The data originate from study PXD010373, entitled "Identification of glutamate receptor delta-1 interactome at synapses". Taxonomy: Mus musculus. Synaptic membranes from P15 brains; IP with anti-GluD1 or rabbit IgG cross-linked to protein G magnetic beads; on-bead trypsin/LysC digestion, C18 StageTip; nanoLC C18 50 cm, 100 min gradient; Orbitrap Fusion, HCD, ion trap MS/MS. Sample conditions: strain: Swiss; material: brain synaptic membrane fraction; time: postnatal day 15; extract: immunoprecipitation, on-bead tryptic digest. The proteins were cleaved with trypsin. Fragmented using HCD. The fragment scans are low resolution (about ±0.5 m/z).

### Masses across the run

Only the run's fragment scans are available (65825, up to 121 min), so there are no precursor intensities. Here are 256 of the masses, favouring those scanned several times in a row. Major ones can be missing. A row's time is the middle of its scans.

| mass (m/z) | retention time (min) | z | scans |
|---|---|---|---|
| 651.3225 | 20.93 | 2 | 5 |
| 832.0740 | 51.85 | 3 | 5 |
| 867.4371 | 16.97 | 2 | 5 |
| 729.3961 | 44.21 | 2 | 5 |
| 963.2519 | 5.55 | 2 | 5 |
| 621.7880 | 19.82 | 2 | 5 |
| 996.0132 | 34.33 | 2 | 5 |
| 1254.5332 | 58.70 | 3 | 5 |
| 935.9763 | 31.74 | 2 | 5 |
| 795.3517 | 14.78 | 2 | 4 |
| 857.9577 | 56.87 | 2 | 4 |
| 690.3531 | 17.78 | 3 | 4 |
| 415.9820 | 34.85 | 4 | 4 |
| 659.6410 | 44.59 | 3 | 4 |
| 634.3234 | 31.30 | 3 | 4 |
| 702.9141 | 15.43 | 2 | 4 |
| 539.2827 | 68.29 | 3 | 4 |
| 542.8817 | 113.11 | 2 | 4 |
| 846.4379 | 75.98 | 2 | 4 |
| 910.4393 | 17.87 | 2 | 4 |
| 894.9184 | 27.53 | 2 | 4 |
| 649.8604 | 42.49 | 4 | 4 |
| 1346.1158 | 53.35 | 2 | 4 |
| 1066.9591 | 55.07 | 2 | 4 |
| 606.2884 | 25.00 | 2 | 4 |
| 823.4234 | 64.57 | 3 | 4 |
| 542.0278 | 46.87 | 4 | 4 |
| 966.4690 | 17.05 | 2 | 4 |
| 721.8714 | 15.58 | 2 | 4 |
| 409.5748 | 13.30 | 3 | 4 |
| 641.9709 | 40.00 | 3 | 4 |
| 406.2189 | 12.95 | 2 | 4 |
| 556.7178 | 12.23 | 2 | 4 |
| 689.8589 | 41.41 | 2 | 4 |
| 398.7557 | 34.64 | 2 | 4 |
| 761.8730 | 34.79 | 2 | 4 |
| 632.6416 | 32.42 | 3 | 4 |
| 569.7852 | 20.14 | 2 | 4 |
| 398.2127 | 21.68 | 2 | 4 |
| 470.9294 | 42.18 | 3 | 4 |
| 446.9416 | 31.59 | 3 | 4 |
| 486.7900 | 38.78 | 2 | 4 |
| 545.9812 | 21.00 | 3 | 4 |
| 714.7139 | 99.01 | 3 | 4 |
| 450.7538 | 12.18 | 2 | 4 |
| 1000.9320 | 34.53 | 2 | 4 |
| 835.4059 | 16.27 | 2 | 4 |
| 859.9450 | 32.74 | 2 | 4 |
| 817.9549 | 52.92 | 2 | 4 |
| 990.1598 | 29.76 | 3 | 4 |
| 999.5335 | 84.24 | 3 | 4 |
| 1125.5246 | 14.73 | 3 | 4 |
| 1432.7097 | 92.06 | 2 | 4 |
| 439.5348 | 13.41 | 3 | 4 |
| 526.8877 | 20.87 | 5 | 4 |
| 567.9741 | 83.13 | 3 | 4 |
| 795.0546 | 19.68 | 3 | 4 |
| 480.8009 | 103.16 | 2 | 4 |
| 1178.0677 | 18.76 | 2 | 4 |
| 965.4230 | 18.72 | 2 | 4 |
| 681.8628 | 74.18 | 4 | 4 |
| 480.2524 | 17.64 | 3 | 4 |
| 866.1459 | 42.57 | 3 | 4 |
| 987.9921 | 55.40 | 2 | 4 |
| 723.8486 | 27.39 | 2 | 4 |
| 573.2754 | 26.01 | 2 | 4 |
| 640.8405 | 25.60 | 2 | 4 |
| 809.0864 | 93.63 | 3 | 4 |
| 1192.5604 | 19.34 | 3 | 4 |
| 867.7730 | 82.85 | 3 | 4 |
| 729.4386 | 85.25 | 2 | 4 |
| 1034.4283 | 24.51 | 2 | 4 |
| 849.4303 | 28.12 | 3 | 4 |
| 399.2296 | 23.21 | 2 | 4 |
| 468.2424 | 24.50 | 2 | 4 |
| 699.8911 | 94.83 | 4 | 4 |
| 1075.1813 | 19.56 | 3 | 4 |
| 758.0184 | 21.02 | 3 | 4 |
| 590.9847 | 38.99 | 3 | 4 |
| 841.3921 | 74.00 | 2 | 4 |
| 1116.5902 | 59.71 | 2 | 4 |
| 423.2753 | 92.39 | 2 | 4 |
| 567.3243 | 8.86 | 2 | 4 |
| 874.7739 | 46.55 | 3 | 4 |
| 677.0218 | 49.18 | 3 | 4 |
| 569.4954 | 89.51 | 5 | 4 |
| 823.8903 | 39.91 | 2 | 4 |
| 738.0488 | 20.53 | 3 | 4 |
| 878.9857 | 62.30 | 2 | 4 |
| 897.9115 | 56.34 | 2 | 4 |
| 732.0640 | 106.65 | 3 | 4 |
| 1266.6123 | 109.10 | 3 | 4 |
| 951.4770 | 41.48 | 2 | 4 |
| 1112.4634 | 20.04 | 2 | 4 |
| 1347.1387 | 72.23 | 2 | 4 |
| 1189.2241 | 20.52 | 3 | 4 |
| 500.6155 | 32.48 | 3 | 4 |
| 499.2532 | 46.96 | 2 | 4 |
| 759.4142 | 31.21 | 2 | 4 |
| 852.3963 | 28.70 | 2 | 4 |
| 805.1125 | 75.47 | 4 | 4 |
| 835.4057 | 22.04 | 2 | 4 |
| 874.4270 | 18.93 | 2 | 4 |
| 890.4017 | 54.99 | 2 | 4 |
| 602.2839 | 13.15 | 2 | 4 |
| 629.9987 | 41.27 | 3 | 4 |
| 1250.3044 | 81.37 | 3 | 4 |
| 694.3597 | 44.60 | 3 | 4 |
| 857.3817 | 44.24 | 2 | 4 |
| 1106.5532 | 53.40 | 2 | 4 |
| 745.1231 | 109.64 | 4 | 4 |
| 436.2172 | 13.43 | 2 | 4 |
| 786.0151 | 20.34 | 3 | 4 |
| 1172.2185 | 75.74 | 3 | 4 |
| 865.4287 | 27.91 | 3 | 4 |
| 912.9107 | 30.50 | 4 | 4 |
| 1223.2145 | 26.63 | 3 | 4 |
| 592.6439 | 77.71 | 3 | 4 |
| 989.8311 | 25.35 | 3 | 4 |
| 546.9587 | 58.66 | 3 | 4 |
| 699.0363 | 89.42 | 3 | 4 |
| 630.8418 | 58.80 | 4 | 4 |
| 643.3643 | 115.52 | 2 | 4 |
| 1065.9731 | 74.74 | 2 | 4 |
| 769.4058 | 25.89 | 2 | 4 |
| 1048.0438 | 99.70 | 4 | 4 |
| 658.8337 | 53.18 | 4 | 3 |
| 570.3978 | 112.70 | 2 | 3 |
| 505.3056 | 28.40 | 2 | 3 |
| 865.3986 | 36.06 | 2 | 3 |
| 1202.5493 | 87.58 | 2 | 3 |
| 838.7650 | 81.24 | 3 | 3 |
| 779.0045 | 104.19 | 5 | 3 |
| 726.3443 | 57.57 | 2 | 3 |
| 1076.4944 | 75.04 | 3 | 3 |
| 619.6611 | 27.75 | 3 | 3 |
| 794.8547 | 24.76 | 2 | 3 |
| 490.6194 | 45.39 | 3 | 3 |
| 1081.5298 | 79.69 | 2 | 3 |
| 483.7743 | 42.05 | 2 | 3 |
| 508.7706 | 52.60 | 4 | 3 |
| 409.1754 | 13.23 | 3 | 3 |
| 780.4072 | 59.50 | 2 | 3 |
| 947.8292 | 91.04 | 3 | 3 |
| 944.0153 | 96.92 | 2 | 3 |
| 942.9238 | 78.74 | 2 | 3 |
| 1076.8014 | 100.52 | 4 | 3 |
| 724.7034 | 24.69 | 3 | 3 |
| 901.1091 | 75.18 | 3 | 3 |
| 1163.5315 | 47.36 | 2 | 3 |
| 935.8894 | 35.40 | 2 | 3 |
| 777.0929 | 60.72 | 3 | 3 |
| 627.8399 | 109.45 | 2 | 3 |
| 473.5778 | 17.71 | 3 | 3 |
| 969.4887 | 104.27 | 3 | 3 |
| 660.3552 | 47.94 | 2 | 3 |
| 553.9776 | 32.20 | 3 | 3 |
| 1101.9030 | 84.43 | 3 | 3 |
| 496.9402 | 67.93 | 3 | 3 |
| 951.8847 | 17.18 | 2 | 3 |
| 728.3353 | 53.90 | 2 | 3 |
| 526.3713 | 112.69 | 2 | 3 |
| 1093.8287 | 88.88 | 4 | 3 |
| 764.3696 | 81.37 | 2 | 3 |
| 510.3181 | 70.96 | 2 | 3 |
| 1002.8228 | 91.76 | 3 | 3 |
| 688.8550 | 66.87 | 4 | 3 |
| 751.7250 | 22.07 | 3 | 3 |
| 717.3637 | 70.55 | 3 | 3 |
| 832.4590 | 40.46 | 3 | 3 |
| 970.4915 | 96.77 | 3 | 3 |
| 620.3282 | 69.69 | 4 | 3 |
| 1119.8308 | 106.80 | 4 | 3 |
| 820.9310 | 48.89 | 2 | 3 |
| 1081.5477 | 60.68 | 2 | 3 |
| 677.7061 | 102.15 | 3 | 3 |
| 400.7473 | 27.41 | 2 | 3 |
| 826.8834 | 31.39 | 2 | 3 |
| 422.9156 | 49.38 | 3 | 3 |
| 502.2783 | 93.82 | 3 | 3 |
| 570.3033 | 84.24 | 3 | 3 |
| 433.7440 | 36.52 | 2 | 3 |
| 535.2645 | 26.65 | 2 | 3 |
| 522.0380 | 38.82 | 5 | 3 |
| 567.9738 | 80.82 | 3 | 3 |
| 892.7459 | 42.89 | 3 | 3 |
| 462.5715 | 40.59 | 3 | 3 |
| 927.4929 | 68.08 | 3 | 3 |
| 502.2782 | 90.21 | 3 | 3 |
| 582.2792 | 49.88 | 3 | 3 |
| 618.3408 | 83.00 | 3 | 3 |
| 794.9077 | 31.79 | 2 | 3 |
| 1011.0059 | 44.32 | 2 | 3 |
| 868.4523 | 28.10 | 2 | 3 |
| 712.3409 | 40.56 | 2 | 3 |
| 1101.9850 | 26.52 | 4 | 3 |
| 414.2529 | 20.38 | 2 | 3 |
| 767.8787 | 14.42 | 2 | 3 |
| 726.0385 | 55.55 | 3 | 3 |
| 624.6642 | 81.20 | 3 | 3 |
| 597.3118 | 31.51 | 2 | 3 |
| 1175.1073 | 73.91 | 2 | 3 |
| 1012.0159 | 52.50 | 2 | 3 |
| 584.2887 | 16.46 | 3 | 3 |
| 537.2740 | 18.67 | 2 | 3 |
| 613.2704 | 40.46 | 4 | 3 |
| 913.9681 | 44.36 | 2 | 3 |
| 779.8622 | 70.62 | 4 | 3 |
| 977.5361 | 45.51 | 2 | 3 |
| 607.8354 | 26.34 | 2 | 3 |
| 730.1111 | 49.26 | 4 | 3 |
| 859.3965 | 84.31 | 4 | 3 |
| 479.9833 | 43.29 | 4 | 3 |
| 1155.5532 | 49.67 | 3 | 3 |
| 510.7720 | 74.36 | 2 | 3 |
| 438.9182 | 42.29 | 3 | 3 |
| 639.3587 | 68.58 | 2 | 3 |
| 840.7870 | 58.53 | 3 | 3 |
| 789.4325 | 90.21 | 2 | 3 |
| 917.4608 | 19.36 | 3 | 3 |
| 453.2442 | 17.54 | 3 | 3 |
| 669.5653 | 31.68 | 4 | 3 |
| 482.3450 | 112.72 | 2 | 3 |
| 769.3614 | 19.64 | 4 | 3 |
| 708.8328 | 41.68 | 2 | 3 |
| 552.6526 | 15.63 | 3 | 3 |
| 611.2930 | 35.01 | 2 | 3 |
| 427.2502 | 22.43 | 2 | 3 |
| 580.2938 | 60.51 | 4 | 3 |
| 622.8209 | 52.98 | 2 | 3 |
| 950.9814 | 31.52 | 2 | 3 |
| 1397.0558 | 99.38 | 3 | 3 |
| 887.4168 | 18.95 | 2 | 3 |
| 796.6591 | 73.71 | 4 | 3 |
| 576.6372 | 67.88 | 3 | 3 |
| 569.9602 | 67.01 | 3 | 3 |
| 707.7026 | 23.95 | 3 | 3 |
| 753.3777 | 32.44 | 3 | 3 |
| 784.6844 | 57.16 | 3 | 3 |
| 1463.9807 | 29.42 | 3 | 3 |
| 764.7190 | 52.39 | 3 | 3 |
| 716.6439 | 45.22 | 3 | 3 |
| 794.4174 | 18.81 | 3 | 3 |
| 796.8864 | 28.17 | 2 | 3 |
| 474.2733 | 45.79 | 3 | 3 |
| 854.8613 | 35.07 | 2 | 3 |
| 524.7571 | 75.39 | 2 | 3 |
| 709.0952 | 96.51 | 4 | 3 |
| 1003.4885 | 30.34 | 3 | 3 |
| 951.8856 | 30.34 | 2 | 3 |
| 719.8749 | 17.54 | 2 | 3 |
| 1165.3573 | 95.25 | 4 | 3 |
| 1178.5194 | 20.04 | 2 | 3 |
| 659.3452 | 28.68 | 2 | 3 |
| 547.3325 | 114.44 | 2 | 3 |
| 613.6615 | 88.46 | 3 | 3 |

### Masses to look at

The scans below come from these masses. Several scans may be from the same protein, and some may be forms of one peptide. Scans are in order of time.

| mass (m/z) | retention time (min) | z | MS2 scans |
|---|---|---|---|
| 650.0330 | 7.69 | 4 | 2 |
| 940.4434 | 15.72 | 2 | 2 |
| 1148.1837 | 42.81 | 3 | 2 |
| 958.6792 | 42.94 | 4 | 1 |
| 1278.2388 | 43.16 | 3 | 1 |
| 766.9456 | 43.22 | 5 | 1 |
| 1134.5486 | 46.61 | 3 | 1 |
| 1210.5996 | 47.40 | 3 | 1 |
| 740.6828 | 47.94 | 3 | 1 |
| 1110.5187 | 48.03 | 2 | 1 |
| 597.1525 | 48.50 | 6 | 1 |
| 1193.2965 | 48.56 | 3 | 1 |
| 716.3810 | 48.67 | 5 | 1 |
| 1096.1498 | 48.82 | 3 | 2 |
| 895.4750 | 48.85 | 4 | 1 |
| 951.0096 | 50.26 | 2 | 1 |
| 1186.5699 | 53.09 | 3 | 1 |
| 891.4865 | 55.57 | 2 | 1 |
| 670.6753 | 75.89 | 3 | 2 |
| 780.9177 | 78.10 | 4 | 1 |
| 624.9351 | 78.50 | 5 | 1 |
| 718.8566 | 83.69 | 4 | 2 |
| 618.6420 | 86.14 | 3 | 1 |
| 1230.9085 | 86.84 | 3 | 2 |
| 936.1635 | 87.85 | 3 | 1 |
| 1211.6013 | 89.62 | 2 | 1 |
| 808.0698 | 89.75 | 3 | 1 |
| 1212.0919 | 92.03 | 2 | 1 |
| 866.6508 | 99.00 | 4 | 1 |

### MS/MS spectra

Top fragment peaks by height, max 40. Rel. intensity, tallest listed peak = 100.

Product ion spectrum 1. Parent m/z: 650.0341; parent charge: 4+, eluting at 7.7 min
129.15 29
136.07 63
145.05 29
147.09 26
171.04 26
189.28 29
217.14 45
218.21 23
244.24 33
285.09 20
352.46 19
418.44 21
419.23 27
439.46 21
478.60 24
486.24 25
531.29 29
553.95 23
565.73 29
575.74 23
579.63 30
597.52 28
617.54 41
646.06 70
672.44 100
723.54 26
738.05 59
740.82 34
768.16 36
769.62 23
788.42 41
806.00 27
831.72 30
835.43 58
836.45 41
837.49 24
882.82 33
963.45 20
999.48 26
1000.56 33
Fragment matches:
  147.09 y(1)+
  244.24 y(2)+
  836.45 y(8)+
  999.48 y(9)+
  831.72 y(15)++
  963.45 y(17)++
  285.09 b(2)+
  672.44 b(6)+
  835.43 b(7)+
  597.52 b(11)-H2O++
  129.15 a(1)+ or y(1)-H2O+
  418.44 b(7)++ or y(4)+
  136.07 imm. Y
  837.49 y(8)+ iso1
Hits:
1. RQQGSDYTSTSEEEYGSHHSSPK (0.90)

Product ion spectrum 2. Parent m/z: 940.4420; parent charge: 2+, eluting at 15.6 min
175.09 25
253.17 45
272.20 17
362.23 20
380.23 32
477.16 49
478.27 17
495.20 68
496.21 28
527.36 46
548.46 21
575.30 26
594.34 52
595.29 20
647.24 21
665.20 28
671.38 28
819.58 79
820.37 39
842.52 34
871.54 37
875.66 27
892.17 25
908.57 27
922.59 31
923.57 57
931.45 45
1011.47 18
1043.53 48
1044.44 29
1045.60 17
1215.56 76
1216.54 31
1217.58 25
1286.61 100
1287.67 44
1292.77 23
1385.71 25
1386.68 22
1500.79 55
Fragment matches:
  175.09 y(1)+
  527.36 y(5)+
  671.38 y(7)+
  871.54 y(9)+
  1043.53 y(11)+
  1215.56 y(13)+
  1286.61 y(14)+
  1385.71 y(15)+
  1500.79 y(16)+
  819.58 y(17)++
  380.23 b(3)+
  495.20 b(4)+
  594.34 b(5)+
  665.20 b(6)+
  362.23 b(3)-H2O+
  477.16 b(4)-H2O+
  647.24 b(6)-H2O+
  931.45 precursor-H2O++
  478.27 b(4)-H2O+ iso1
  496.21 b(4)+ iso1
  595.29 b(5)+ iso1
  1044.44 y(11)+ iso1
  1216.54 y(13)+ iso1
  1287.67 y(14)+ iso1
  1386.68 y(15)+ iso1
Hits:
1. EIHDVAGDGDSLGSPGPTR (0.99)

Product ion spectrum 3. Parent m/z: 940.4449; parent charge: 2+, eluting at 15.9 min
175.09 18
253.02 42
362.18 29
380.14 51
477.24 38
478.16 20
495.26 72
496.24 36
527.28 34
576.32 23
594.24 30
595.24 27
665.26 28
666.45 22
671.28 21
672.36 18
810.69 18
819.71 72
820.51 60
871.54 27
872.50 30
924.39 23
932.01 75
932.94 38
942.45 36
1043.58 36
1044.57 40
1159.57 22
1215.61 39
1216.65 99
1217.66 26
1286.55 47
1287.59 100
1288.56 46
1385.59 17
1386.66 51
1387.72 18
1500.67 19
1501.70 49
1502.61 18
The same precursor as scan 2 and at about the same time. The peaks in common include scan 2's y(7)+, y(9)+, y(11)+, y(13)+, y(14)+, y(15)+, y(16)+ and y(17)++.
Fragment matches:
  175.09 y(1)+
  527.28 y(5)+
  671.28 y(7)+
  871.54 y(9)+
  1043.58 y(11)+
  1215.61 y(13)+
  1286.55 y(14)+
  1385.59 y(15)+
  1500.67 y(16)+
  819.71 y(17)++
  380.14 b(3)+
  495.26 b(4)+
  594.24 b(5)+
  665.26 b(6)+
  362.18 b(3)-H2O+
  477.24 b(4)-H2O+
  576.32 b(5)-H2O+
Hits:
1. EIHDVAGDGDSLGSPGPTR (0.99)

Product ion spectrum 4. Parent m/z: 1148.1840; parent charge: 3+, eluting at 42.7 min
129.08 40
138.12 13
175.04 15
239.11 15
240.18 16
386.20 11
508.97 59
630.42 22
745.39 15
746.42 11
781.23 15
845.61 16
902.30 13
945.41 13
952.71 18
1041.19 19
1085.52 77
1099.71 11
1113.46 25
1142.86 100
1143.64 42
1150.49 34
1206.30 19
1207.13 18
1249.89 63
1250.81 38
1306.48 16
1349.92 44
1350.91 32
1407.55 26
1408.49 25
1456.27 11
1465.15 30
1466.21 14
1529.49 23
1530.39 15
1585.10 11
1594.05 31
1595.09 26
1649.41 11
Fragment matches:
  175.04 y(1)+
  508.97 y(8)++
  781.23 y(13)++
  845.61 y(14)++
  902.30 y(15)++
  952.71 y(16)++
  1206.30 y(21)++
  1249.89 y(22)++
  1306.48 y(23)++
  1349.92 y(24)++
  1407.55 y(25)++
  1465.15 y(26)++
  1529.49 y(27)++
  1594.05 y(28)++
  129.08 b(2)++
  386.20 b(3)+
  745.39 b(6)+
  945.41 b(8)+
  1099.71 y(29)-H2O+++
  239.11 b(2)-H2O+
  240.18 b(2)-NH3+
  630.42 b(5)+ or y(10)++
  1113.46 y(9)-H2O+ or y(19)++
  1585.10 y(28)-H2O++ or y(28)-NH3++
Hits:
1. KQEEDDSLSDAGTYTIETEAQDQEVEEARR (0.99)

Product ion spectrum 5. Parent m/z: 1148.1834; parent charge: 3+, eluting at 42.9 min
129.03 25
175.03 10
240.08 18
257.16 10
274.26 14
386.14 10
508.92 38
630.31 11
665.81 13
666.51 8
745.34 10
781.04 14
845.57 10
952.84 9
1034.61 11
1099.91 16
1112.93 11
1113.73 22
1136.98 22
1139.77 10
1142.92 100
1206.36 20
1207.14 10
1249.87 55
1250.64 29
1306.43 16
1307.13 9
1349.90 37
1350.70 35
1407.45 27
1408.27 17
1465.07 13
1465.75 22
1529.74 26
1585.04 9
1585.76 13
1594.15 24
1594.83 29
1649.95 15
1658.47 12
The same precursor as scan 4 and at about the same time. Shared peaks include that scan's y(16)++, y(21)++, y(22)++, y(23)++, y(24)++, y(25)++, y(26)++ and y(28)++.
Fragment matches:
  175.03 y(1)+
  508.92 y(8)++
  665.81 y(11)++
  781.04 y(13)++
  845.57 y(14)++
  952.84 y(16)++
  1112.93 y(19)++
  1206.36 y(21)++
  1249.87 y(22)++
  1306.43 y(23)++
  1349.90 y(24)++
  1407.45 y(25)++
  1465.07 y(26)++
  1594.15 y(28)++
  257.16 b(2)+
  129.03 b(2)++
  386.14 b(3)+
  630.31 b(5)+
  745.34 b(6)+
  1139.77 y(20)-H2O++
  240.08 b(2)-NH3+
Hits:
1. KQEEDDSLSDAGTYTIETEAQDQEVEEARR (0.99)

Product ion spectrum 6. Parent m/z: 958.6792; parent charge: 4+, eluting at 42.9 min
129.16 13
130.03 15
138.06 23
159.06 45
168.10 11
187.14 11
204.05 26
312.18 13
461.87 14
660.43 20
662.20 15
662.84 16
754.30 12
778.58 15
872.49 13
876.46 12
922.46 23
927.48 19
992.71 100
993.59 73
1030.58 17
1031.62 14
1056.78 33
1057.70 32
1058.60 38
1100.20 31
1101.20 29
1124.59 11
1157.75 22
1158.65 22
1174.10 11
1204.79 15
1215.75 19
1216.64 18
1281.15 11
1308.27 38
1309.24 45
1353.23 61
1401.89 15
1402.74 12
Fragment matches:
  876.46 y(7)+
  778.58 y(12)++
  992.71 y(16)++
  662.20 y(16)+++
  1056.78 y(18)++
  1100.20 y(19)++
  1157.75 y(20)++
  1308.27 y(23)++
  872.49 y(23)+++
  1174.10 y(30)+++
  312.18 b(3)+
  660.43 b(6)+
  1030.58 b(9)+
  129.16 y(1)-H2O+
  130.03 y(1)-NH3+
  159.06 imm. W
Hits:
1. TPLYGQPSWWGEDDSGAPSEDRHQEEPYSERPK as its M+1 isotope (0.80)

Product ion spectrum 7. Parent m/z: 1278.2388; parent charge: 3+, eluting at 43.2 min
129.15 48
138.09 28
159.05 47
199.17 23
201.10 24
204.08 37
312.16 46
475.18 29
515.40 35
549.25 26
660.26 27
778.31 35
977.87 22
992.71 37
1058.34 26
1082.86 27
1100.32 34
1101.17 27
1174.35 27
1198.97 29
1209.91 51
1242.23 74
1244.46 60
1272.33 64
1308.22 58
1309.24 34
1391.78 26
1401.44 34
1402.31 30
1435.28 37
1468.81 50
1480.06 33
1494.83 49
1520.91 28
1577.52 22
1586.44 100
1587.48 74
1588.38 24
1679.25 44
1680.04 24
Fragment matches:
  201.10 y(3)++
  778.31 y(12)++
  992.71 y(16)++
  1100.32 y(19)++
  1308.22 y(23)++
  1401.44 y(24)++
  1586.44 y(27)++
  199.17 b(2)+
  312.16 b(3)+
  475.18 b(4)+
  660.26 b(6)+
  129.15 y(1)-H2O+
  1577.52 y(27)-H2O++ or y(27)-NH3++
  159.05 imm. W
Hits:
1. TPLYGQPSWWGEDDSGAPSEDRHQEEPYSERPK as its M+2 isotope (0.90)

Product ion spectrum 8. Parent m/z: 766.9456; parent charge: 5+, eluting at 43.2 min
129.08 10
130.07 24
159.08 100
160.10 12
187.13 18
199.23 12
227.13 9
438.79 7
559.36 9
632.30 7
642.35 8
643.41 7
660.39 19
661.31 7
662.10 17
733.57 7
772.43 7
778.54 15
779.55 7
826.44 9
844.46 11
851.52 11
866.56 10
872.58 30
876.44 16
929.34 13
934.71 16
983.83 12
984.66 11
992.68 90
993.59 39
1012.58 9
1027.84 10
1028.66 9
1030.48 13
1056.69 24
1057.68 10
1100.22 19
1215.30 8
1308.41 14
Fragment matches:
  876.44 y(7)+
  438.79 y(7)++
  778.54 y(12)++
  992.68 y(16)++
  662.10 y(16)+++
  1027.84 y(17)++
  1056.69 y(18)++
  1100.22 y(19)++
  772.43 y(20)+++
  1215.30 y(21)++
  1308.41 y(23)++
  872.58 y(23)+++
  934.71 y(24)+++
  199.23 b(2)+
  660.39 b(6)+
  844.46 b(8)+
  1030.48 b(9)+
  129.08 y(1)-H2O+
  130.07 y(1)-NH3+
  227.13 y(2)-NH3+
  642.35 b(6)-H2O+
  826.44 b(8)-H2O+
  159.08 imm. W
  661.31 b(6)+ iso1
Hits:
1. TPLYGQPSWWGEDDSGAPSEDRHQEEPYSERPK (0.90)

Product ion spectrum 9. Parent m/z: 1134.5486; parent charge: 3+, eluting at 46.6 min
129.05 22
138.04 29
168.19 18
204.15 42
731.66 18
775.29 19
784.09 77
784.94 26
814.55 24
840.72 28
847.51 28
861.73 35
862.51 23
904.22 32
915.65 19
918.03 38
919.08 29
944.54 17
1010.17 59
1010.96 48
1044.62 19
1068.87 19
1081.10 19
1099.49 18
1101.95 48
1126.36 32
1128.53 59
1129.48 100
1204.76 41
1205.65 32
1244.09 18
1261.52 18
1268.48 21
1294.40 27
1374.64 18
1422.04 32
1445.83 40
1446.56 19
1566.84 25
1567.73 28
Fragment matches:
  814.55 y(8)+
  915.65 y(9)+
  1044.62 y(10)+
  1566.84 y(15)+
  784.09 y(15)++
  840.72 y(16)++
  944.54 y(18)++
  1101.95 y(22)++
  1422.04 y(27)++
  861.73 b(16)++
  918.03 b(17)++
  1010.17 b(19)++
  1294.40 b(24)++
  1567.73 b(15)-NH3+
  1128.53 precursor-H2O+++
Hits:
1. GSLDWPEEERGSGLAHLPSSNHETPEATLAGR as its M+1 isotope (0.85)

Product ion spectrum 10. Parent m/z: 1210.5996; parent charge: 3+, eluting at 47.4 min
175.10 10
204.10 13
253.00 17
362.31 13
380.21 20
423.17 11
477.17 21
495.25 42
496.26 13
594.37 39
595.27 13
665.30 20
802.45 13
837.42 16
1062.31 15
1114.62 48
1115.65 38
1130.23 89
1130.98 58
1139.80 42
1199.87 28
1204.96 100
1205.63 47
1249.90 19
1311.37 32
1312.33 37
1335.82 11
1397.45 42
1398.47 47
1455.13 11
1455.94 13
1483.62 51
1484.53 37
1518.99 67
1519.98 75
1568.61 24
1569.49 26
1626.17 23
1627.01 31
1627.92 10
Against scan 3, the neutral mass is about 1749.90 Da heavier. The peaks in common include that scan's b(3)+, b(4)+, b(5)+, b(6)+ and y(1)+.
Fragment matches:
  175.10 y(1)+
  802.45 y(8)+
  1114.62 y(11)+
  1062.31 y(21)++
  1311.37 y(27)++
  1397.45 y(29)++
  1455.13 y(30)++
  1483.62 y(31)++
  1518.99 y(32)++
  1568.61 y(33)++
  1626.17 y(34)++
  380.21 b(3)+
  495.25 b(4)+
  594.37 b(5)+
  665.30 b(6)+
  837.42 b(8)+
  477.17 b(4)-H2O+
  1249.90 b(26)-H2O++
  1130.23 y(35)+++ or y(23)-H2O++
  1204.96 precursor-H2O+++
  496.26 b(4)+ iso1
  595.27 b(5)+ iso1
  1115.65 y(11)+ iso1
Hits:
1. EIHDVAGDGDSLGSPGPTRSPSLGNVPNTPASTISAR (0.90)

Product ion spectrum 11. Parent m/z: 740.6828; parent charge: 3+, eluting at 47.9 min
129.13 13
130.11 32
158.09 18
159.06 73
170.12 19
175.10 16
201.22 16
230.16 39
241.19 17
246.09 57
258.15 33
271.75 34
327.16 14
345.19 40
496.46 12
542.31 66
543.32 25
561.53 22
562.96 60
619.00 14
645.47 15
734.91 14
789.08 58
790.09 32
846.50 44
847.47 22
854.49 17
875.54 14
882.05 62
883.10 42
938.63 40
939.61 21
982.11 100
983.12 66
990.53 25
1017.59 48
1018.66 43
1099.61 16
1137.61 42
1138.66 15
Fragment matches:
  175.10 y(1)+
  542.31 y(5)+
  271.75 y(5)++
  562.96 y(11)++
  789.08 y(15)++
  846.50 y(16)++
  882.05 y(17)++
  938.63 y(18)++
  982.11 y(19)++
  1017.59 y(20)++
  258.15 b(2)+
  345.19 b(3)+
  158.09 y(1)-NH3+
  327.16 b(3)-H2O+
  230.16 a(2)+
  734.91 precursor-H2O+++
  159.06 imm. W
  543.32 y(5)+ iso1
Hits:
1. WASLADSYSDAGLPEDGPGRR (0.99)

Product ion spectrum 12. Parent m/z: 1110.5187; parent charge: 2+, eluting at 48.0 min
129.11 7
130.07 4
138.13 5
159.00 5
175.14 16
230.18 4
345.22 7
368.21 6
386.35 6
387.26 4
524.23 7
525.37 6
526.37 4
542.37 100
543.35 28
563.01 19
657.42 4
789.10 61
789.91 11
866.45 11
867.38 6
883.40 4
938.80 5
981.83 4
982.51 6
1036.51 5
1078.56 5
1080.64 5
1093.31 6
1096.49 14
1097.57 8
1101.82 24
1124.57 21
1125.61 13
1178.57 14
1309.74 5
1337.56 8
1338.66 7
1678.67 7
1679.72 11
The same neutral mass as scan 11, at another charge and at about the same time. Shared peaks include scan 11's b(3)+, y(1)+, y(5)+, y(11)++ and y(15)++.
Fragment matches:
  175.14 y(1)+
  542.37 y(5)+
  657.42 y(6)+
  883.40 y(8)+
  1124.57 y(11)+
  563.01 y(11)++
  789.10 y(15)++
  345.22 b(3)+
  1096.49 b(10)+
  1337.56 b(13)+
  1678.67 b(16)+
  524.23 y(5)-H2O+
  1036.51 y(10)-NH3+
  1078.56 b(10)-H2O+
  230.18 a(2)+
  866.45 a(8)+ or y(8)-NH3+
  1101.82 precursor-H2O++
  543.35 y(5)+ iso1
  1097.57 b(10)+ iso1
  1125.61 y(11)+ iso1
  1338.66 b(13)+ iso1
Hits:
1. WASLADSYSDAGLPEDGPGRR (0.90)

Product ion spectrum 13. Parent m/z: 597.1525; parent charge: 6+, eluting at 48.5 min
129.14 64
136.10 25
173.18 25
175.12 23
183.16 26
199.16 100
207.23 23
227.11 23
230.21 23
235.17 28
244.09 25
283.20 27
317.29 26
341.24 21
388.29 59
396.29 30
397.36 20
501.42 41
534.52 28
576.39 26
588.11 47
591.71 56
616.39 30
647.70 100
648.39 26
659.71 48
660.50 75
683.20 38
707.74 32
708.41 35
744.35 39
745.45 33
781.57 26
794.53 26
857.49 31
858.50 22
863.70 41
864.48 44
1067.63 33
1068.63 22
Fragment matches:
  175.12 y(1)+
  317.29 y(3)+
  388.29 y(4)+
  501.42 y(5)+
  616.39 y(6)+
  744.35 y(7)+
  857.49 y(8)+
  1067.63 y(10)+
  534.52 y(10)++
  863.70 y(16)++
  707.74 y(20)+++
  173.18 b(3)++
  230.21 a(2)+
  858.50 y(8)+ iso1
  1068.63 y(10)+ iso1
Hits:
1. QESFTKEPTSGPPAPGKLPHISSHPLLQDLAAAR (0.90)

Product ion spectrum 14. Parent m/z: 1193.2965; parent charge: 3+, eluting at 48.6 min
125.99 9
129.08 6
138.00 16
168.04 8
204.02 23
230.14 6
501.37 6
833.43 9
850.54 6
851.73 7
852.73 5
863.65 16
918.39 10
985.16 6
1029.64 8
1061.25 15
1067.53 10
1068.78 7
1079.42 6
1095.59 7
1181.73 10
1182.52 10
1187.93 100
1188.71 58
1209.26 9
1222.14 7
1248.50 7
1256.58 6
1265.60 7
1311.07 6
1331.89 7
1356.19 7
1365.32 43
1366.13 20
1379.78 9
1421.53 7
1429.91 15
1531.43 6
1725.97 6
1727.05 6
Same neutral mass as scan 13, at another charge and at about the same time. The peaks in common include scan 13's y(5)+, y(10)+ and y(16)++.
Fragment matches:
  501.37 y(5)+
  1067.53 y(10)+
  1725.97 y(16)+
  863.65 y(16)++
  1061.25 y(20)++
  1222.14 y(24)++
  1265.60 y(25)++
  1029.64 y(30)+++
  850.54 b(7)+
  833.43 b(7)-NH3+
  230.14 a(2)+
  918.39 b(18)-H2O++ or b(18)-NH3++
  1727.05 y(16)+ iso1
Hits:
1. QESFTKEPTSGPPAPGKLPHISSHPLLQDLAAAR (0.60)

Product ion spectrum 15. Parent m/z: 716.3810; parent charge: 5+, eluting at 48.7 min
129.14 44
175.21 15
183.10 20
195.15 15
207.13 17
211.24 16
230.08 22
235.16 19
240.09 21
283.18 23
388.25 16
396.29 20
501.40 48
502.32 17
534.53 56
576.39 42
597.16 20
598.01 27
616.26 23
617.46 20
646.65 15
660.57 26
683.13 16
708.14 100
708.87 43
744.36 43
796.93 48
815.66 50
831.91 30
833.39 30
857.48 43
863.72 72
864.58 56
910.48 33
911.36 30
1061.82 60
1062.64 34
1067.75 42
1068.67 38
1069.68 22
The same neutral mass as scan 13, in a different charge state and at about the same time. Recurring here: that scan's y(5)+, y(6)+, y(7)+, y(8)+, y(10)+, y(10)++, y(16)++ and y(20)+++.
Fragment matches:
  175.21 y(1)+
  388.25 y(4)+
  501.40 y(5)+
  616.26 y(6)+
  744.36 y(7)+
  857.48 y(8)+
  1067.75 y(10)+
  534.53 y(10)++
  646.65 y(12)++
  863.72 y(16)++
  708.14 y(20)+++
  910.48 y(27)+++
  597.16 b(11)++
  240.09 b(2)-H2O+
  833.39 b(7)-NH3+
  230.08 a(2)+
  502.32 y(5)+ iso1
Hits:
1. QESFTKEPTSGPPAPGKLPHISSHPLLQDLAAAR (0.90)

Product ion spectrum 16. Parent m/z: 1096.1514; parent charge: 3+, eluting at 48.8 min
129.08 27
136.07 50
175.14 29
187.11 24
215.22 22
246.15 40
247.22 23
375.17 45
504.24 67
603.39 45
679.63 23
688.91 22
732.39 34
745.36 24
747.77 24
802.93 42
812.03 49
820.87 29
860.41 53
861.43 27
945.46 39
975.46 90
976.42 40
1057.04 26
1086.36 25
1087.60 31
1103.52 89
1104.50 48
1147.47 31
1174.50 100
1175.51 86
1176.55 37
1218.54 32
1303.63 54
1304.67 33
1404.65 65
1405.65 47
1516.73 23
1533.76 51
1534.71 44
Against scan 5, this peptide measures about 156.10 Da lighter. The peaks in common include scan 5's b(2)++, b(6)+ and y(1)+.
Fragment matches:
  175.14 y(1)+
  246.15 y(2)+
  375.17 y(3)+
  504.24 y(4)+
  603.39 y(5)+
  732.39 y(6)+
  860.41 y(7)+
  975.46 y(8)+
  1103.52 y(9)+
  1174.50 y(10)+
  1303.63 y(11)+
  1404.65 y(12)+
  1533.76 y(13)+
  129.08 b(2)++
  745.36 b(6)+
  945.46 b(8)+
  1147.47 b(10)+
  1218.54 b(11)+
  688.91 b(13)++
  820.87 b(15)++
  1057.04 b(19)++
  1516.73 y(13)-NH3+
  812.03 b(15)-H2O++
  136.07 imm. Y
  861.43 y(7)+ iso1
  976.42 y(8)+ iso1
  1104.50 y(9)+ iso1
  1175.51 y(10)+ iso1
  1304.67 y(11)+ iso1
  1405.65 y(12)+ iso1
  1534.71 y(13)+ iso1
Hits:
1. KQEEDDSLSDAGTYTIETEAQDQEVEEAR (0.99)

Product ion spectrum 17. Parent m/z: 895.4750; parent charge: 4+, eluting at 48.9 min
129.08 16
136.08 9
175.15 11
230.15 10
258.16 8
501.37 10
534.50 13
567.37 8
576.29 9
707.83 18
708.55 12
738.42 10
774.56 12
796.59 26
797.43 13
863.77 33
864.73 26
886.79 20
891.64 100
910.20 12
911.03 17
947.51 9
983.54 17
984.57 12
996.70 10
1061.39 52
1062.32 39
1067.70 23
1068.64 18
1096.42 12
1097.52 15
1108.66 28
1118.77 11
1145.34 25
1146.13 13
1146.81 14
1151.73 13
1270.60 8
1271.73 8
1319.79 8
Fragment matches:
  175.15 y(1)+
  501.37 y(5)+
  1067.70 y(10)+
  534.50 y(10)++
  863.77 y(16)++
  1061.39 y(20)++
  707.83 y(20)+++
  1145.34 y(22)++
  910.20 y(27)+++
  258.16 b(2)+
  947.51 b(8)+
  911.03 y(17)-H2O++
  576.29 b(5)-NH3+
  230.15 a(2)+
  1068.64 y(10)+ iso1
Hits:
1. QESFTKEPTSGPPAPGKLPHISSHPLLQDLAAAR as its M+1 isotope (0.90)

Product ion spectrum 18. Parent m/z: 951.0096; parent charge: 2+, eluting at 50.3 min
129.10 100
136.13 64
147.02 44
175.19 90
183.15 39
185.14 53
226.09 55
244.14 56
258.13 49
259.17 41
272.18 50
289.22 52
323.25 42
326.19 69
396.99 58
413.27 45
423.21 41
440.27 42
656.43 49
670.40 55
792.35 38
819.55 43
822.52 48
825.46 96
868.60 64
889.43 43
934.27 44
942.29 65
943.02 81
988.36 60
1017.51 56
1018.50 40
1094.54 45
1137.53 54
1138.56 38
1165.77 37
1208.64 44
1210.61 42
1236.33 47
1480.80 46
Fragment matches:
  147.02 y(1)+
  868.60 b(7)+
  1094.54 b(9)+
  1165.77 b(10)+
  129.10 y(1)-H2O+
  942.29 precursor-H2O++
Hits:
1. EELVQRIPEASLNFQK (0.90)

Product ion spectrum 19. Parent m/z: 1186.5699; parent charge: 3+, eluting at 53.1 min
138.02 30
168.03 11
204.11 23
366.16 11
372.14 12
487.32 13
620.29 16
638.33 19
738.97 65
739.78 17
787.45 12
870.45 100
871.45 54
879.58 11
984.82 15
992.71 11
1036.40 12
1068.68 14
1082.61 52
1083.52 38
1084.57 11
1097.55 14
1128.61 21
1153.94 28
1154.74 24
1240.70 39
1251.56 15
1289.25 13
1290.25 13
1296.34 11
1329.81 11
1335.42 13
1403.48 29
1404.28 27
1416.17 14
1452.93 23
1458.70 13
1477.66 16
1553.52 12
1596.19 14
Fragment matches:
  487.32 y(5)+
  870.45 y(10)+
  1082.61 y(12)+
  738.97 y(16)++
  1240.70 y(25)++
  1289.25 y(26)++
  1553.52 y(31)++
  1097.55 y(33)+++
  372.14 y(4)-H2O+
  1458.70 y(16)-H2O+
  1596.19 y(33)-H3PO4++
  638.33 b(7)-NH3+
  992.71 b(20)-H3PO4++
  1403.48 y(29)-H3PO4++ or y(28)++
  1153.94 precursor-H3PO4+++
  871.45 y(10)+ iso1
  1083.52 y(12)+ iso1
Hits:
1. NGPSPTTPQTPGPQKES[Phospho]PLSPPTVPDPGGATPGSAR (0.45)
2. NGPSPTTPQTPGPQKESPLS[Phospho]PPTVPDPGGATPGSAR (0.35)

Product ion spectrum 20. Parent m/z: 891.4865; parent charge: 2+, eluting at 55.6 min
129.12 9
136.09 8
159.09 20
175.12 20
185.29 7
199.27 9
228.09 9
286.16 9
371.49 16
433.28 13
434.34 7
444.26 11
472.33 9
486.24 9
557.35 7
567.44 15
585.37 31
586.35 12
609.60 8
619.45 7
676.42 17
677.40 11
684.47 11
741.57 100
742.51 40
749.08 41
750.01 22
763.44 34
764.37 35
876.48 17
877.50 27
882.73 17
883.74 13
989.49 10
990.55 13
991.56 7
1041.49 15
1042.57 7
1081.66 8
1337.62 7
Fragment matches:
  175.12 y(1)+
  741.57 y(6)+
  486.24 y(8)++
  749.08 y(12)++
  286.16 b(3)+
  472.33 b(4)+
  585.37 b(5)+
  684.47 b(6)+
  1041.49 b(9)+
  1081.66 y(9)-NH3+
  567.44 b(5)-H2O+
  444.26 y(3)+ or a(4)+
  882.73 precursor-H2O++
  159.09 imm. W
  586.35 b(5)+ iso1
  742.51 y(6)+ iso1
  1042.57 b(9)+ iso1
Hits:
1. VADWLVQNDPSLLRR (0.99)

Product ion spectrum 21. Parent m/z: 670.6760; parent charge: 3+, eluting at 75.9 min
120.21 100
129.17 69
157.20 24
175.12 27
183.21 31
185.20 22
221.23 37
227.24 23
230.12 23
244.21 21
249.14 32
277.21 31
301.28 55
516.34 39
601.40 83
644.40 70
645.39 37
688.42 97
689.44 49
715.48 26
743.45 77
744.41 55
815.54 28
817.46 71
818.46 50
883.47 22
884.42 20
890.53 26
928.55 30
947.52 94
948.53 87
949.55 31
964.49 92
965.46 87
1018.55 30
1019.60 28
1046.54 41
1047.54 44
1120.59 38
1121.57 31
Fragment matches:
  175.12 y(1)+
  601.40 y(5)+
  301.28 y(5)++
  688.42 y(6)+
  817.46 y(7)+
  964.49 y(8)+
  1120.59 y(10)+
  516.34 b(4)+
  644.40 b(5)+
  743.45 b(6)+
  890.53 b(7)+
  947.52 b(8)+
  1046.54 b(9)+
  157.20 y(1)-H2O+
  244.21 y(2)-H2O+
  129.17 a(1)+
  715.48 a(6)+
  120.21 imm. F
  645.39 b(5)+ iso1
  689.44 y(6)+ iso1
  1121.57 y(10)+ iso1
Hits:
1. RMIDQVFGVFESPELSR (0.99)

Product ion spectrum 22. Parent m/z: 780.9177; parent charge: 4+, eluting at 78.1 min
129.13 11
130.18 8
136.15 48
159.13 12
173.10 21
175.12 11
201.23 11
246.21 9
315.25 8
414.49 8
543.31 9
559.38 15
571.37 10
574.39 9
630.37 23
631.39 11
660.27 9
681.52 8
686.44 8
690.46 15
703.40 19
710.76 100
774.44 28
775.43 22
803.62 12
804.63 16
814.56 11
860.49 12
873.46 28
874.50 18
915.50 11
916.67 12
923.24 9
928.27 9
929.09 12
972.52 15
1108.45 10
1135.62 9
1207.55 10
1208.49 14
Fragment matches:
  175.12 y(1)+
  246.21 y(2)+
  559.38 y(5)+
  630.37 y(6)+
  814.56 y(8)+
  915.50 y(9)+
  159.13 b(2)+
  315.25 b(3)+
  543.31 b(5)+
  414.49 b(7)++
  571.37 b(10)++
  803.62 b(14)++
  690.46 b(6)+ or b(12)++
  631.39 y(6)+ iso1
Hits:
1. ASRLDFHAQDTHLILKETETALAALEAR (0.90)

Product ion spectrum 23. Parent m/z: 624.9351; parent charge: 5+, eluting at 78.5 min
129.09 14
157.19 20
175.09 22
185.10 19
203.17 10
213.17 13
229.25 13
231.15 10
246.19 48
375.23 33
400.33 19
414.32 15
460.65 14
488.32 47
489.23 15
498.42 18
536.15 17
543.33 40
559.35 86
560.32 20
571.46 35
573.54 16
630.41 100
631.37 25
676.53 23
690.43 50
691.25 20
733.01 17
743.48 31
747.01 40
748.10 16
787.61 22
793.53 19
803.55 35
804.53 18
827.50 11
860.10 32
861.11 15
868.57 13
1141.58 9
Same neutral mass as scan 22, in a different charge state and at about the same time. Shared peaks include that scan's b(5)+, b(7)++, b(10)++, b(14)++, y(1)+, y(2)+, y(5)+ and y(6)+.
Fragment matches:
  175.09 y(1)+
  246.19 y(2)+
  375.23 y(3)+
  488.32 y(4)+
  559.35 y(5)+
  630.41 y(6)+
  743.48 y(7)+
  573.54 y(11)++
  543.33 b(5)+
  690.43 b(6)+
  827.50 b(7)+
  414.32 b(7)++
  1141.58 b(10)+
  571.46 b(10)++
  747.01 b(13)++
  803.55 b(14)++
  536.15 b(14)+++
  860.10 b(15)++
  793.53 b(21)+++
  157.19 y(1)-H2O+
  229.25 y(2)-NH3+
  400.33 a(4)+
  489.23 y(4)+ iso1
  560.32 y(5)+ iso1
  631.37 y(6)+ iso1
  691.25 b(6)+ iso1
Hits:
1. ASRLDFHAQDTHLILKETETALAALEAR (0.99)

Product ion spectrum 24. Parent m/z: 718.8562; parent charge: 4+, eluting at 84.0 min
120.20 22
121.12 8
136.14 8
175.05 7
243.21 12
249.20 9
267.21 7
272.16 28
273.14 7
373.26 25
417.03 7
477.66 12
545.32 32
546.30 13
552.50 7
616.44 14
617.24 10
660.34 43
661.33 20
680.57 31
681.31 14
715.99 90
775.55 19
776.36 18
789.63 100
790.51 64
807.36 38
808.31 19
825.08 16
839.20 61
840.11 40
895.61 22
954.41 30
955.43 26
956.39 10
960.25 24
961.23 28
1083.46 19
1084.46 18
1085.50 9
Fragment matches:
  175.05 y(1)+
  373.26 y(3)+
  545.32 y(5)+
  660.34 y(6)+
  807.36 y(7)+
  954.41 y(8)+
  1083.46 y(9)+
  249.20 b(4)++
  552.50 b(9)++
  616.44 b(10)++
  680.57 b(11)++
  715.99 b(12)++
  789.63 b(13)++
  839.20 b(14)++
  895.61 b(15)++
  960.25 b(16)++
  272.16 y(2)+ or b(2)+
  477.66 b(12)+++ or y(8)++
  120.20 imm. F
  546.30 y(5)+ iso1
  661.33 y(6)+ iso1
  808.31 y(7)+ iso1
Hits:
1. RDPQELLHNQQAFVIEFFDGDTPR (0.99)

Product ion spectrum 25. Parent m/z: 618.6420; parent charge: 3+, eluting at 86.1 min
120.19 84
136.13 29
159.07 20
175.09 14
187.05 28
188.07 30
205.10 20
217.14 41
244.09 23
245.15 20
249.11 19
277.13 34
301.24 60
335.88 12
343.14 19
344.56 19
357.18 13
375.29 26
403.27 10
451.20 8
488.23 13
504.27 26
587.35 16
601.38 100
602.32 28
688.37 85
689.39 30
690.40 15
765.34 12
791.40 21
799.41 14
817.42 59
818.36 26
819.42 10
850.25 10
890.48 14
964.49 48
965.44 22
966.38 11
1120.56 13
Relative to scan 21, this peptide measures about 156.10 Da lighter. Shared peaks include scan 21's y(1)+, y(5)+, y(5)++, y(6)+, y(7)+, y(8)+ and y(10)+. Moved by the same mass: that scan's b(5)+ to 488.23 (b(4)+ here), b(6)+ to 587.35 (b(5)+ here), b(8)+ to 791.40 (b(7)+ here), b(9)+ to 890.48 (b(8)+ here).
Fragment matches:
  175.09 y(1)+
  375.29 y(3)+
  188.07 y(3)++
  504.27 y(4)+
  601.38 y(5)+
  301.24 y(5)++
  688.37 y(6)+
  817.42 y(7)+
  964.49 y(8)+
  1120.56 y(10)+
  488.23 b(4)+
  587.35 b(5)+
  791.40 b(7)+
  890.48 b(8)+
  357.18 y(3)-H2O+
  799.41 y(7)-H2O+
  217.14 a(2)+
  120.19 imm. F
  602.32 y(5)+ iso1
  689.39 y(6)+ iso1
  818.36 y(7)+ iso1
  965.44 y(8)+ iso1
Hits:
1. MIDQVFGVFESPELSR (0.99)

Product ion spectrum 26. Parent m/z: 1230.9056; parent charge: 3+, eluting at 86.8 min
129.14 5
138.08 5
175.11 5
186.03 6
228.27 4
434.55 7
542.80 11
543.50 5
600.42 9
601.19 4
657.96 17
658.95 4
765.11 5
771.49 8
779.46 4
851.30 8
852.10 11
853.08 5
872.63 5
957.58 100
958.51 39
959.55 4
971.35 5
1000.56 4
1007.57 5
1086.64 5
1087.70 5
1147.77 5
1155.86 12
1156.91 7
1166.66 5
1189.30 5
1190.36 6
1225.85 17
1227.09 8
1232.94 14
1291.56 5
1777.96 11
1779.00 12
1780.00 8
Fragment matches:
  175.11 y(1)+
  872.63 y(8)+
  1777.96 y(16)+
  542.80 b(10)++
  657.96 b(12)++
  957.58 b(17)++
  600.42 b(11)++ or b(16)+++
  1779.00 y(16)+ iso1
Hits:
1. ARSQGPRDTDDDEEEPDPYGFIVQTAEIAEIAR (0.90)

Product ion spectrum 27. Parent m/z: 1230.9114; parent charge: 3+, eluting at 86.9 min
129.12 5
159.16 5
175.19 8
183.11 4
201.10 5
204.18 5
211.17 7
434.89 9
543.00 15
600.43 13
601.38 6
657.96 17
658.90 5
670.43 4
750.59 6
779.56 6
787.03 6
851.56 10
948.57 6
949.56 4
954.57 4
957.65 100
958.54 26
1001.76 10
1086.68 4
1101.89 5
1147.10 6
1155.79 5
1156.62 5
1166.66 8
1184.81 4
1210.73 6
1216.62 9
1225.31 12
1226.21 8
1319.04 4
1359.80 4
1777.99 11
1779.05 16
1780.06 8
Same precursor as scan 26 and at about the same time. Recurring here: scan 26's b(10)++, b(12)++, b(17)++, y(1)+ and y(16)+.
Fragment matches:
  175.19 y(1)+
  1777.99 y(16)+
  434.89 b(8)++
  543.00 b(10)++
  657.96 b(12)++
  787.03 b(14)++
  851.56 b(15)++
  957.65 b(17)++
  1359.80 b(24)++
  211.17 b(2)-NH3+
  948.57 b(17)-H2O++
  600.43 b(11)++ or b(16)+++
  1225.31 precursor-H2O+++
Hits:
1. ARSQGPRDTDDDEEEPDPYGFIVQTAEIAEIAR (0.90)

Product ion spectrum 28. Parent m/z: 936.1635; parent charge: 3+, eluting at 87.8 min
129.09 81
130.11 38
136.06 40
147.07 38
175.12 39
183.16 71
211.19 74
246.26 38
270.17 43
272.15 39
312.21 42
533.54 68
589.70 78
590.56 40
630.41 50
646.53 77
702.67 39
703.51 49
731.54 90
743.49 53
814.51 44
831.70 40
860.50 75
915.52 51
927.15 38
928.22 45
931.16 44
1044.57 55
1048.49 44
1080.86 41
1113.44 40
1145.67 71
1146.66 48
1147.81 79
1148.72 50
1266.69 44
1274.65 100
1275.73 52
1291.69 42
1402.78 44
Relative to scan 23, this peptide measures about 314.17 Da lighter. Shared peaks include that scan's y(1)+, y(2)+, y(6)+ and y(7)+. Shifted by that mass, divided by the ion's charge: that scan's b(14)++ to 646.53 (b(11)++ here).
Fragment matches:
  175.12 y(1)+
  246.26 y(2)+
  630.41 y(6)+
  743.49 y(7)+
  814.51 y(8)+
  915.52 y(9)+
  1044.57 y(10)+
  1145.67 y(11)+
  1274.65 y(12)+
  1402.78 y(13)+
  1147.81 y(21)++
  860.50 y(23)+++
  533.54 b(9)++
  1291.69 b(11)+
  646.53 b(11)++
  831.70 b(14)++
  1048.49 y(19)++ or b(9)-NH3+
  1146.66 y(11)+ iso1
  1275.73 y(12)+ iso1
Hits:
1. LDFHAQDTHLILKETETALAALEAR (0.99)

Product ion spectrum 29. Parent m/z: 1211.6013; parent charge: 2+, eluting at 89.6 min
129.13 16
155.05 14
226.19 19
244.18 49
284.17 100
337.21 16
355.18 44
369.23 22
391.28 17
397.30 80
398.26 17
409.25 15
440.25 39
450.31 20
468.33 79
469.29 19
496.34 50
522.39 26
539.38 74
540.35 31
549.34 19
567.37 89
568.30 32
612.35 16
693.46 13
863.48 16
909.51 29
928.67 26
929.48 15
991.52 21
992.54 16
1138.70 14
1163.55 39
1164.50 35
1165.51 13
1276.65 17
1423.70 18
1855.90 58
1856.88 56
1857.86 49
Fragment matches:
  244.18 y(2)+
  391.28 y(3)+
  863.48 y(8)+
  991.52 y(9)+
  1163.55 y(11)+
  1276.65 y(12)+
  1423.70 y(13)+
  1855.90 y(17)+
  928.67 y(17)++
  226.19 b(3)+
  355.18 b(4)+
  468.33 b(5)+
  567.37 b(6)+
  129.13 y(1)-H2O+
  337.21 b(4)-H2O+
  450.31 b(5)-H2O+
  549.34 b(6)-H2O+
  440.25 a(5)+
  539.38 a(6)+
  469.29 b(5)+ iso1
  568.30 b(6)+ iso1
  992.54 y(9)+ iso1
  1164.50 y(11)+ iso1
  1856.88 y(17)+ iso1
Hits:
1. APGELVPTSFFIGDQNGEATFPK (0.99)

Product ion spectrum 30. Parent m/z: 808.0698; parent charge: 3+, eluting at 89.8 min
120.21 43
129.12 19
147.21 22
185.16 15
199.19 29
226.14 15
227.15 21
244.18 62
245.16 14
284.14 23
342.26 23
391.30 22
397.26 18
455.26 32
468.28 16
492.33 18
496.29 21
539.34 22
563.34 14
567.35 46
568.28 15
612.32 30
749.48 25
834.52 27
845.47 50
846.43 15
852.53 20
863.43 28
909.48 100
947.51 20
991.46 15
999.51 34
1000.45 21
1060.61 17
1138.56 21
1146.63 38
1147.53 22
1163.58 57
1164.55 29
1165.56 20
Same neutral mass as scan 29, at another charge and at about the same time. The peaks in common include scan 29's b(3)+, b(5)+, b(6)+, y(2)+, y(3)+, y(8)+, y(9)+ and y(11)+.
Fragment matches:
  147.21 y(1)+
  244.18 y(2)+
  391.30 y(3)+
  492.33 y(4)+
  563.34 y(5)+
  749.48 y(7)+
  863.43 y(8)+
  991.46 y(9)+
  496.29 y(9)++
  1163.58 y(11)+
  226.14 b(3)+
  468.28 b(5)+
  567.35 b(6)+
  852.53 b(9)+
  999.51 b(10)+
  1146.63 b(11)+
  1138.56 b(22)++
  129.12 y(1)-H2O+
  227.15 y(2)-NH3+
  845.47 y(8)-H2O+
  834.52 b(9)-H2O+
  539.34 a(6)+
  120.21 imm. F
  568.28 b(6)+ iso1
  1000.45 b(10)+ iso1
  1147.53 b(11)+ iso1
  1164.55 y(11)+ iso1
Hits:
1. APGELVPTSFFIGDQNGEATFPK (0.98)

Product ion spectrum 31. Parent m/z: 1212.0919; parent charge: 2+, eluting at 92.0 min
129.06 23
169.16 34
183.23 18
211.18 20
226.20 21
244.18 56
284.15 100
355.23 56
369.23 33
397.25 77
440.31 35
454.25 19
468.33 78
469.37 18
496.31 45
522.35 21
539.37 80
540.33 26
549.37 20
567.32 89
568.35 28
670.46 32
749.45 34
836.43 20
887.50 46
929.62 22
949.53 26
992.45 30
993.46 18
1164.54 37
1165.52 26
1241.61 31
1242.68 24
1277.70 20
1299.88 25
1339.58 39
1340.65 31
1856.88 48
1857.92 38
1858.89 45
Against scan 29, this peptide measures about 0.98 Da heavier. Shared peaks include that scan's b(4)+, b(5)+, b(6)+ and y(2)+.
Fragment matches:
  244.18 y(2)+
  749.45 y(7)+
  992.45 y(9)+
  1164.54 y(11)+
  1277.70 y(12)+
  1856.88 y(17)+
  169.16 b(2)+
  355.23 b(4)+
  468.33 b(5)+
  567.32 b(6)+
  129.06 y(1)-H2O+
  549.37 b(6)-H2O+
  1241.61 b(12)-H2O+
  440.31 a(5)+
  539.37 a(6)+
  226.20 b(3)+ or y(2)-H2O+
  469.37 b(5)+ iso1
  568.35 b(6)+ iso1
  993.46 y(9)+ iso1
  1165.52 y(11)+ iso1
  1242.68 b(12)-H2O+ iso1
  1857.92 y(17)+ iso1
Hits:
1. APGELVPTSFFIGDQN[Deamidated]GEATFPK (0.80)
2. APGELVPTSFFIGDQ[Deamidated]NGEATFPK (0.10)

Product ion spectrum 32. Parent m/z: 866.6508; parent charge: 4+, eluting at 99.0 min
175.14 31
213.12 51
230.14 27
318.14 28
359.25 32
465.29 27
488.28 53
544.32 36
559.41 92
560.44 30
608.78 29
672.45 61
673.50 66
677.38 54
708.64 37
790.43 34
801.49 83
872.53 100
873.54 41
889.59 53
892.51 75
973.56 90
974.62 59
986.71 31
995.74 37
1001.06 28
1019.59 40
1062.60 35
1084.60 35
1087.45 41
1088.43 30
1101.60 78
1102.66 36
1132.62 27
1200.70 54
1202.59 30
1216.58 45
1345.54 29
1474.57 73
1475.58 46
Compared with scan 26, the neutral mass is about 227.12 Da lighter. The peaks in common include that scan's y(1)+ and y(8)+. Moved by the same mass, divided by the ion's charge: that scan's b(12)++ to 544.32 (b(10)++ here).
Fragment matches:
  175.14 y(1)+
  359.25 y(3)+
  488.28 y(4)+
  559.41 y(5)+
  672.45 y(6)+
  801.49 y(7)+
  872.53 y(8)+
  973.56 y(9)+
  1101.60 y(10)+
  1200.70 y(11)+
  889.59 y(16)++
  995.74 y(18)++
  1087.45 b(10)+
  544.32 b(10)++
  1216.58 b(11)+
  608.78 b(11)++
  1345.54 b(12)+
  673.50 b(12)++
  1474.57 b(13)+
  892.51 b(16)++
  1132.62 b(20)++
  1084.60 y(10)-NH3+
  560.44 y(5)+ iso1
  873.54 y(8)+ iso1
  974.62 y(9)+ iso1
  1088.43 b(10)+ iso1
  1102.66 y(10)+ iso1
  1475.58 b(13)+ iso1
Hits:
1. SQGPRDTDDDEEEPDPYGFIVQTAEIAEIAR (0.99)

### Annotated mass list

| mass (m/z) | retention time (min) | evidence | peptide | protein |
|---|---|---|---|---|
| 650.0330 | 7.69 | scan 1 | RQQGSDYTSTSEEEYGSHHSSPK | Cep170b |
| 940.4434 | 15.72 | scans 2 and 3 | EIHDVAGDGDSLGSPGPTR | Cep170b |
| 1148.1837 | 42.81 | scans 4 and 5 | KQEEDDSLSDAGTYTIETEAQDQEVEEARR | Cep170b |
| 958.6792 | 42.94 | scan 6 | TPLYGQPSWWGEDDSGAPSEDRHQEEPYSERPK as its M+1 isotope (uncertain) | Cep170b, if the peptide is right |
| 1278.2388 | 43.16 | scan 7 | TPLYGQPSWWGEDDSGAPSEDRHQEEPYSERPK as its M+2 isotope | Cep170b |
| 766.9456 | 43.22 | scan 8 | TPLYGQPSWWGEDDSGAPSEDRHQEEPYSERPK | Cep170b |
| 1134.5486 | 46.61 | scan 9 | GSLDWPEEERGSGLAHLPSSNHETPEATLAGR as its M+1 isotope | Cep170b |
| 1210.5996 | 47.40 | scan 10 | EIHDVAGDGDSLGSPGPTRSPSLGNVPNTPASTISAR | Cep170b |
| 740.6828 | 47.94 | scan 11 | WASLADSYSDAGLPEDGPGRR | Cep170b |
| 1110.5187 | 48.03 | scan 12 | WASLADSYSDAGLPEDGPGRR | Cep170b |
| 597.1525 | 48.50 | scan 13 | QESFTKEPTSGPPAPGKLPHISSHPLLQDLAAAR | Cep170b |
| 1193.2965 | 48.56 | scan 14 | QESFTKEPTSGPPAPGKLPHISSHPLLQDLAAAR (uncertain) | Cep170b, if the peptide is right |
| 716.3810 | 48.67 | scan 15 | QESFTKEPTSGPPAPGKLPHISSHPLLQDLAAAR | Cep170b |
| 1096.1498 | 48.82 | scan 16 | KQEEDDSLSDAGTYTIETEAQDQEVEEAR | Cep170b |
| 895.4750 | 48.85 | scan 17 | QESFTKEPTSGPPAPGKLPHISSHPLLQDLAAAR as its M+1 isotope | Cep170b |
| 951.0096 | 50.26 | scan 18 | EELVQRIPEASLNFQK | Cep170b |
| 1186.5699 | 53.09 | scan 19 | NGPSPTTPQTPGPQKES[Phospho]PLSPPTVPDPGGATPGSAR (only a guess) | Cep170b, if the peptide is right |
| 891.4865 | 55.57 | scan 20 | VADWLVQNDPSLLRR | Cep170b |
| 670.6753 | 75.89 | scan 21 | RMIDQVFGVFESPELSR | Cep170b |
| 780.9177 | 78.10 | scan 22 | ASRLDFHAQDTHLILKETETALAALEAR | Cep170b |
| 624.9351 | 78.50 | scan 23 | ASRLDFHAQDTHLILKETETALAALEAR | Cep170b |
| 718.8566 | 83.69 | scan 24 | RDPQELLHNQQAFVIEFFDGDTPR | Cep170b |
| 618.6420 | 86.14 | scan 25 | MIDQVFGVFESPELSR | Cep170b |
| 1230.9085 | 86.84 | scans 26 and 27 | ARSQGPRDTDDDEEEPDPYGFIVQTAEIAEIAR | Cep170b |
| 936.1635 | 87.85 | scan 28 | LDFHAQDTHLILKETETALAALEAR | Cep170b |
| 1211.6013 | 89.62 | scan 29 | APGELVPTSFFIGDQNGEATFPK | Cep170b |
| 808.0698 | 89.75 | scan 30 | APGELVPTSFFIGDQNGEATFPK | Cep170b |
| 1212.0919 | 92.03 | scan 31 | APGELVPTSFFIGDQN[Deamidated]GEATFPK (site uncertain) | Cep170b |
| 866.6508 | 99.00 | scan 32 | SQGPRDTDDDEEEPDPYGFIVQTAEIAEIAR | Cep170b |

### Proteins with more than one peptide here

- Scans 1, 2, 3, 4, 5, 7, 8, 9, 10, 11, 12, 13, 15, 16, 17, 18, 20, 21, 22, 23, 24, 25, 26, 27, 28, 29, 30, 31 and 32: 19 peptides of Centrosomal protein of 170 kDa protein B (Cep170b, Q80U49). These scans cover residues 164-196, 314-328, 392-415, 555-600, 663-683, 778-800, 860-921, 1031-1062, 1238-1260, 1281-1313 and 1328-1380 of its 1574 residues. Scans 6, 14 and 19 may belong here too.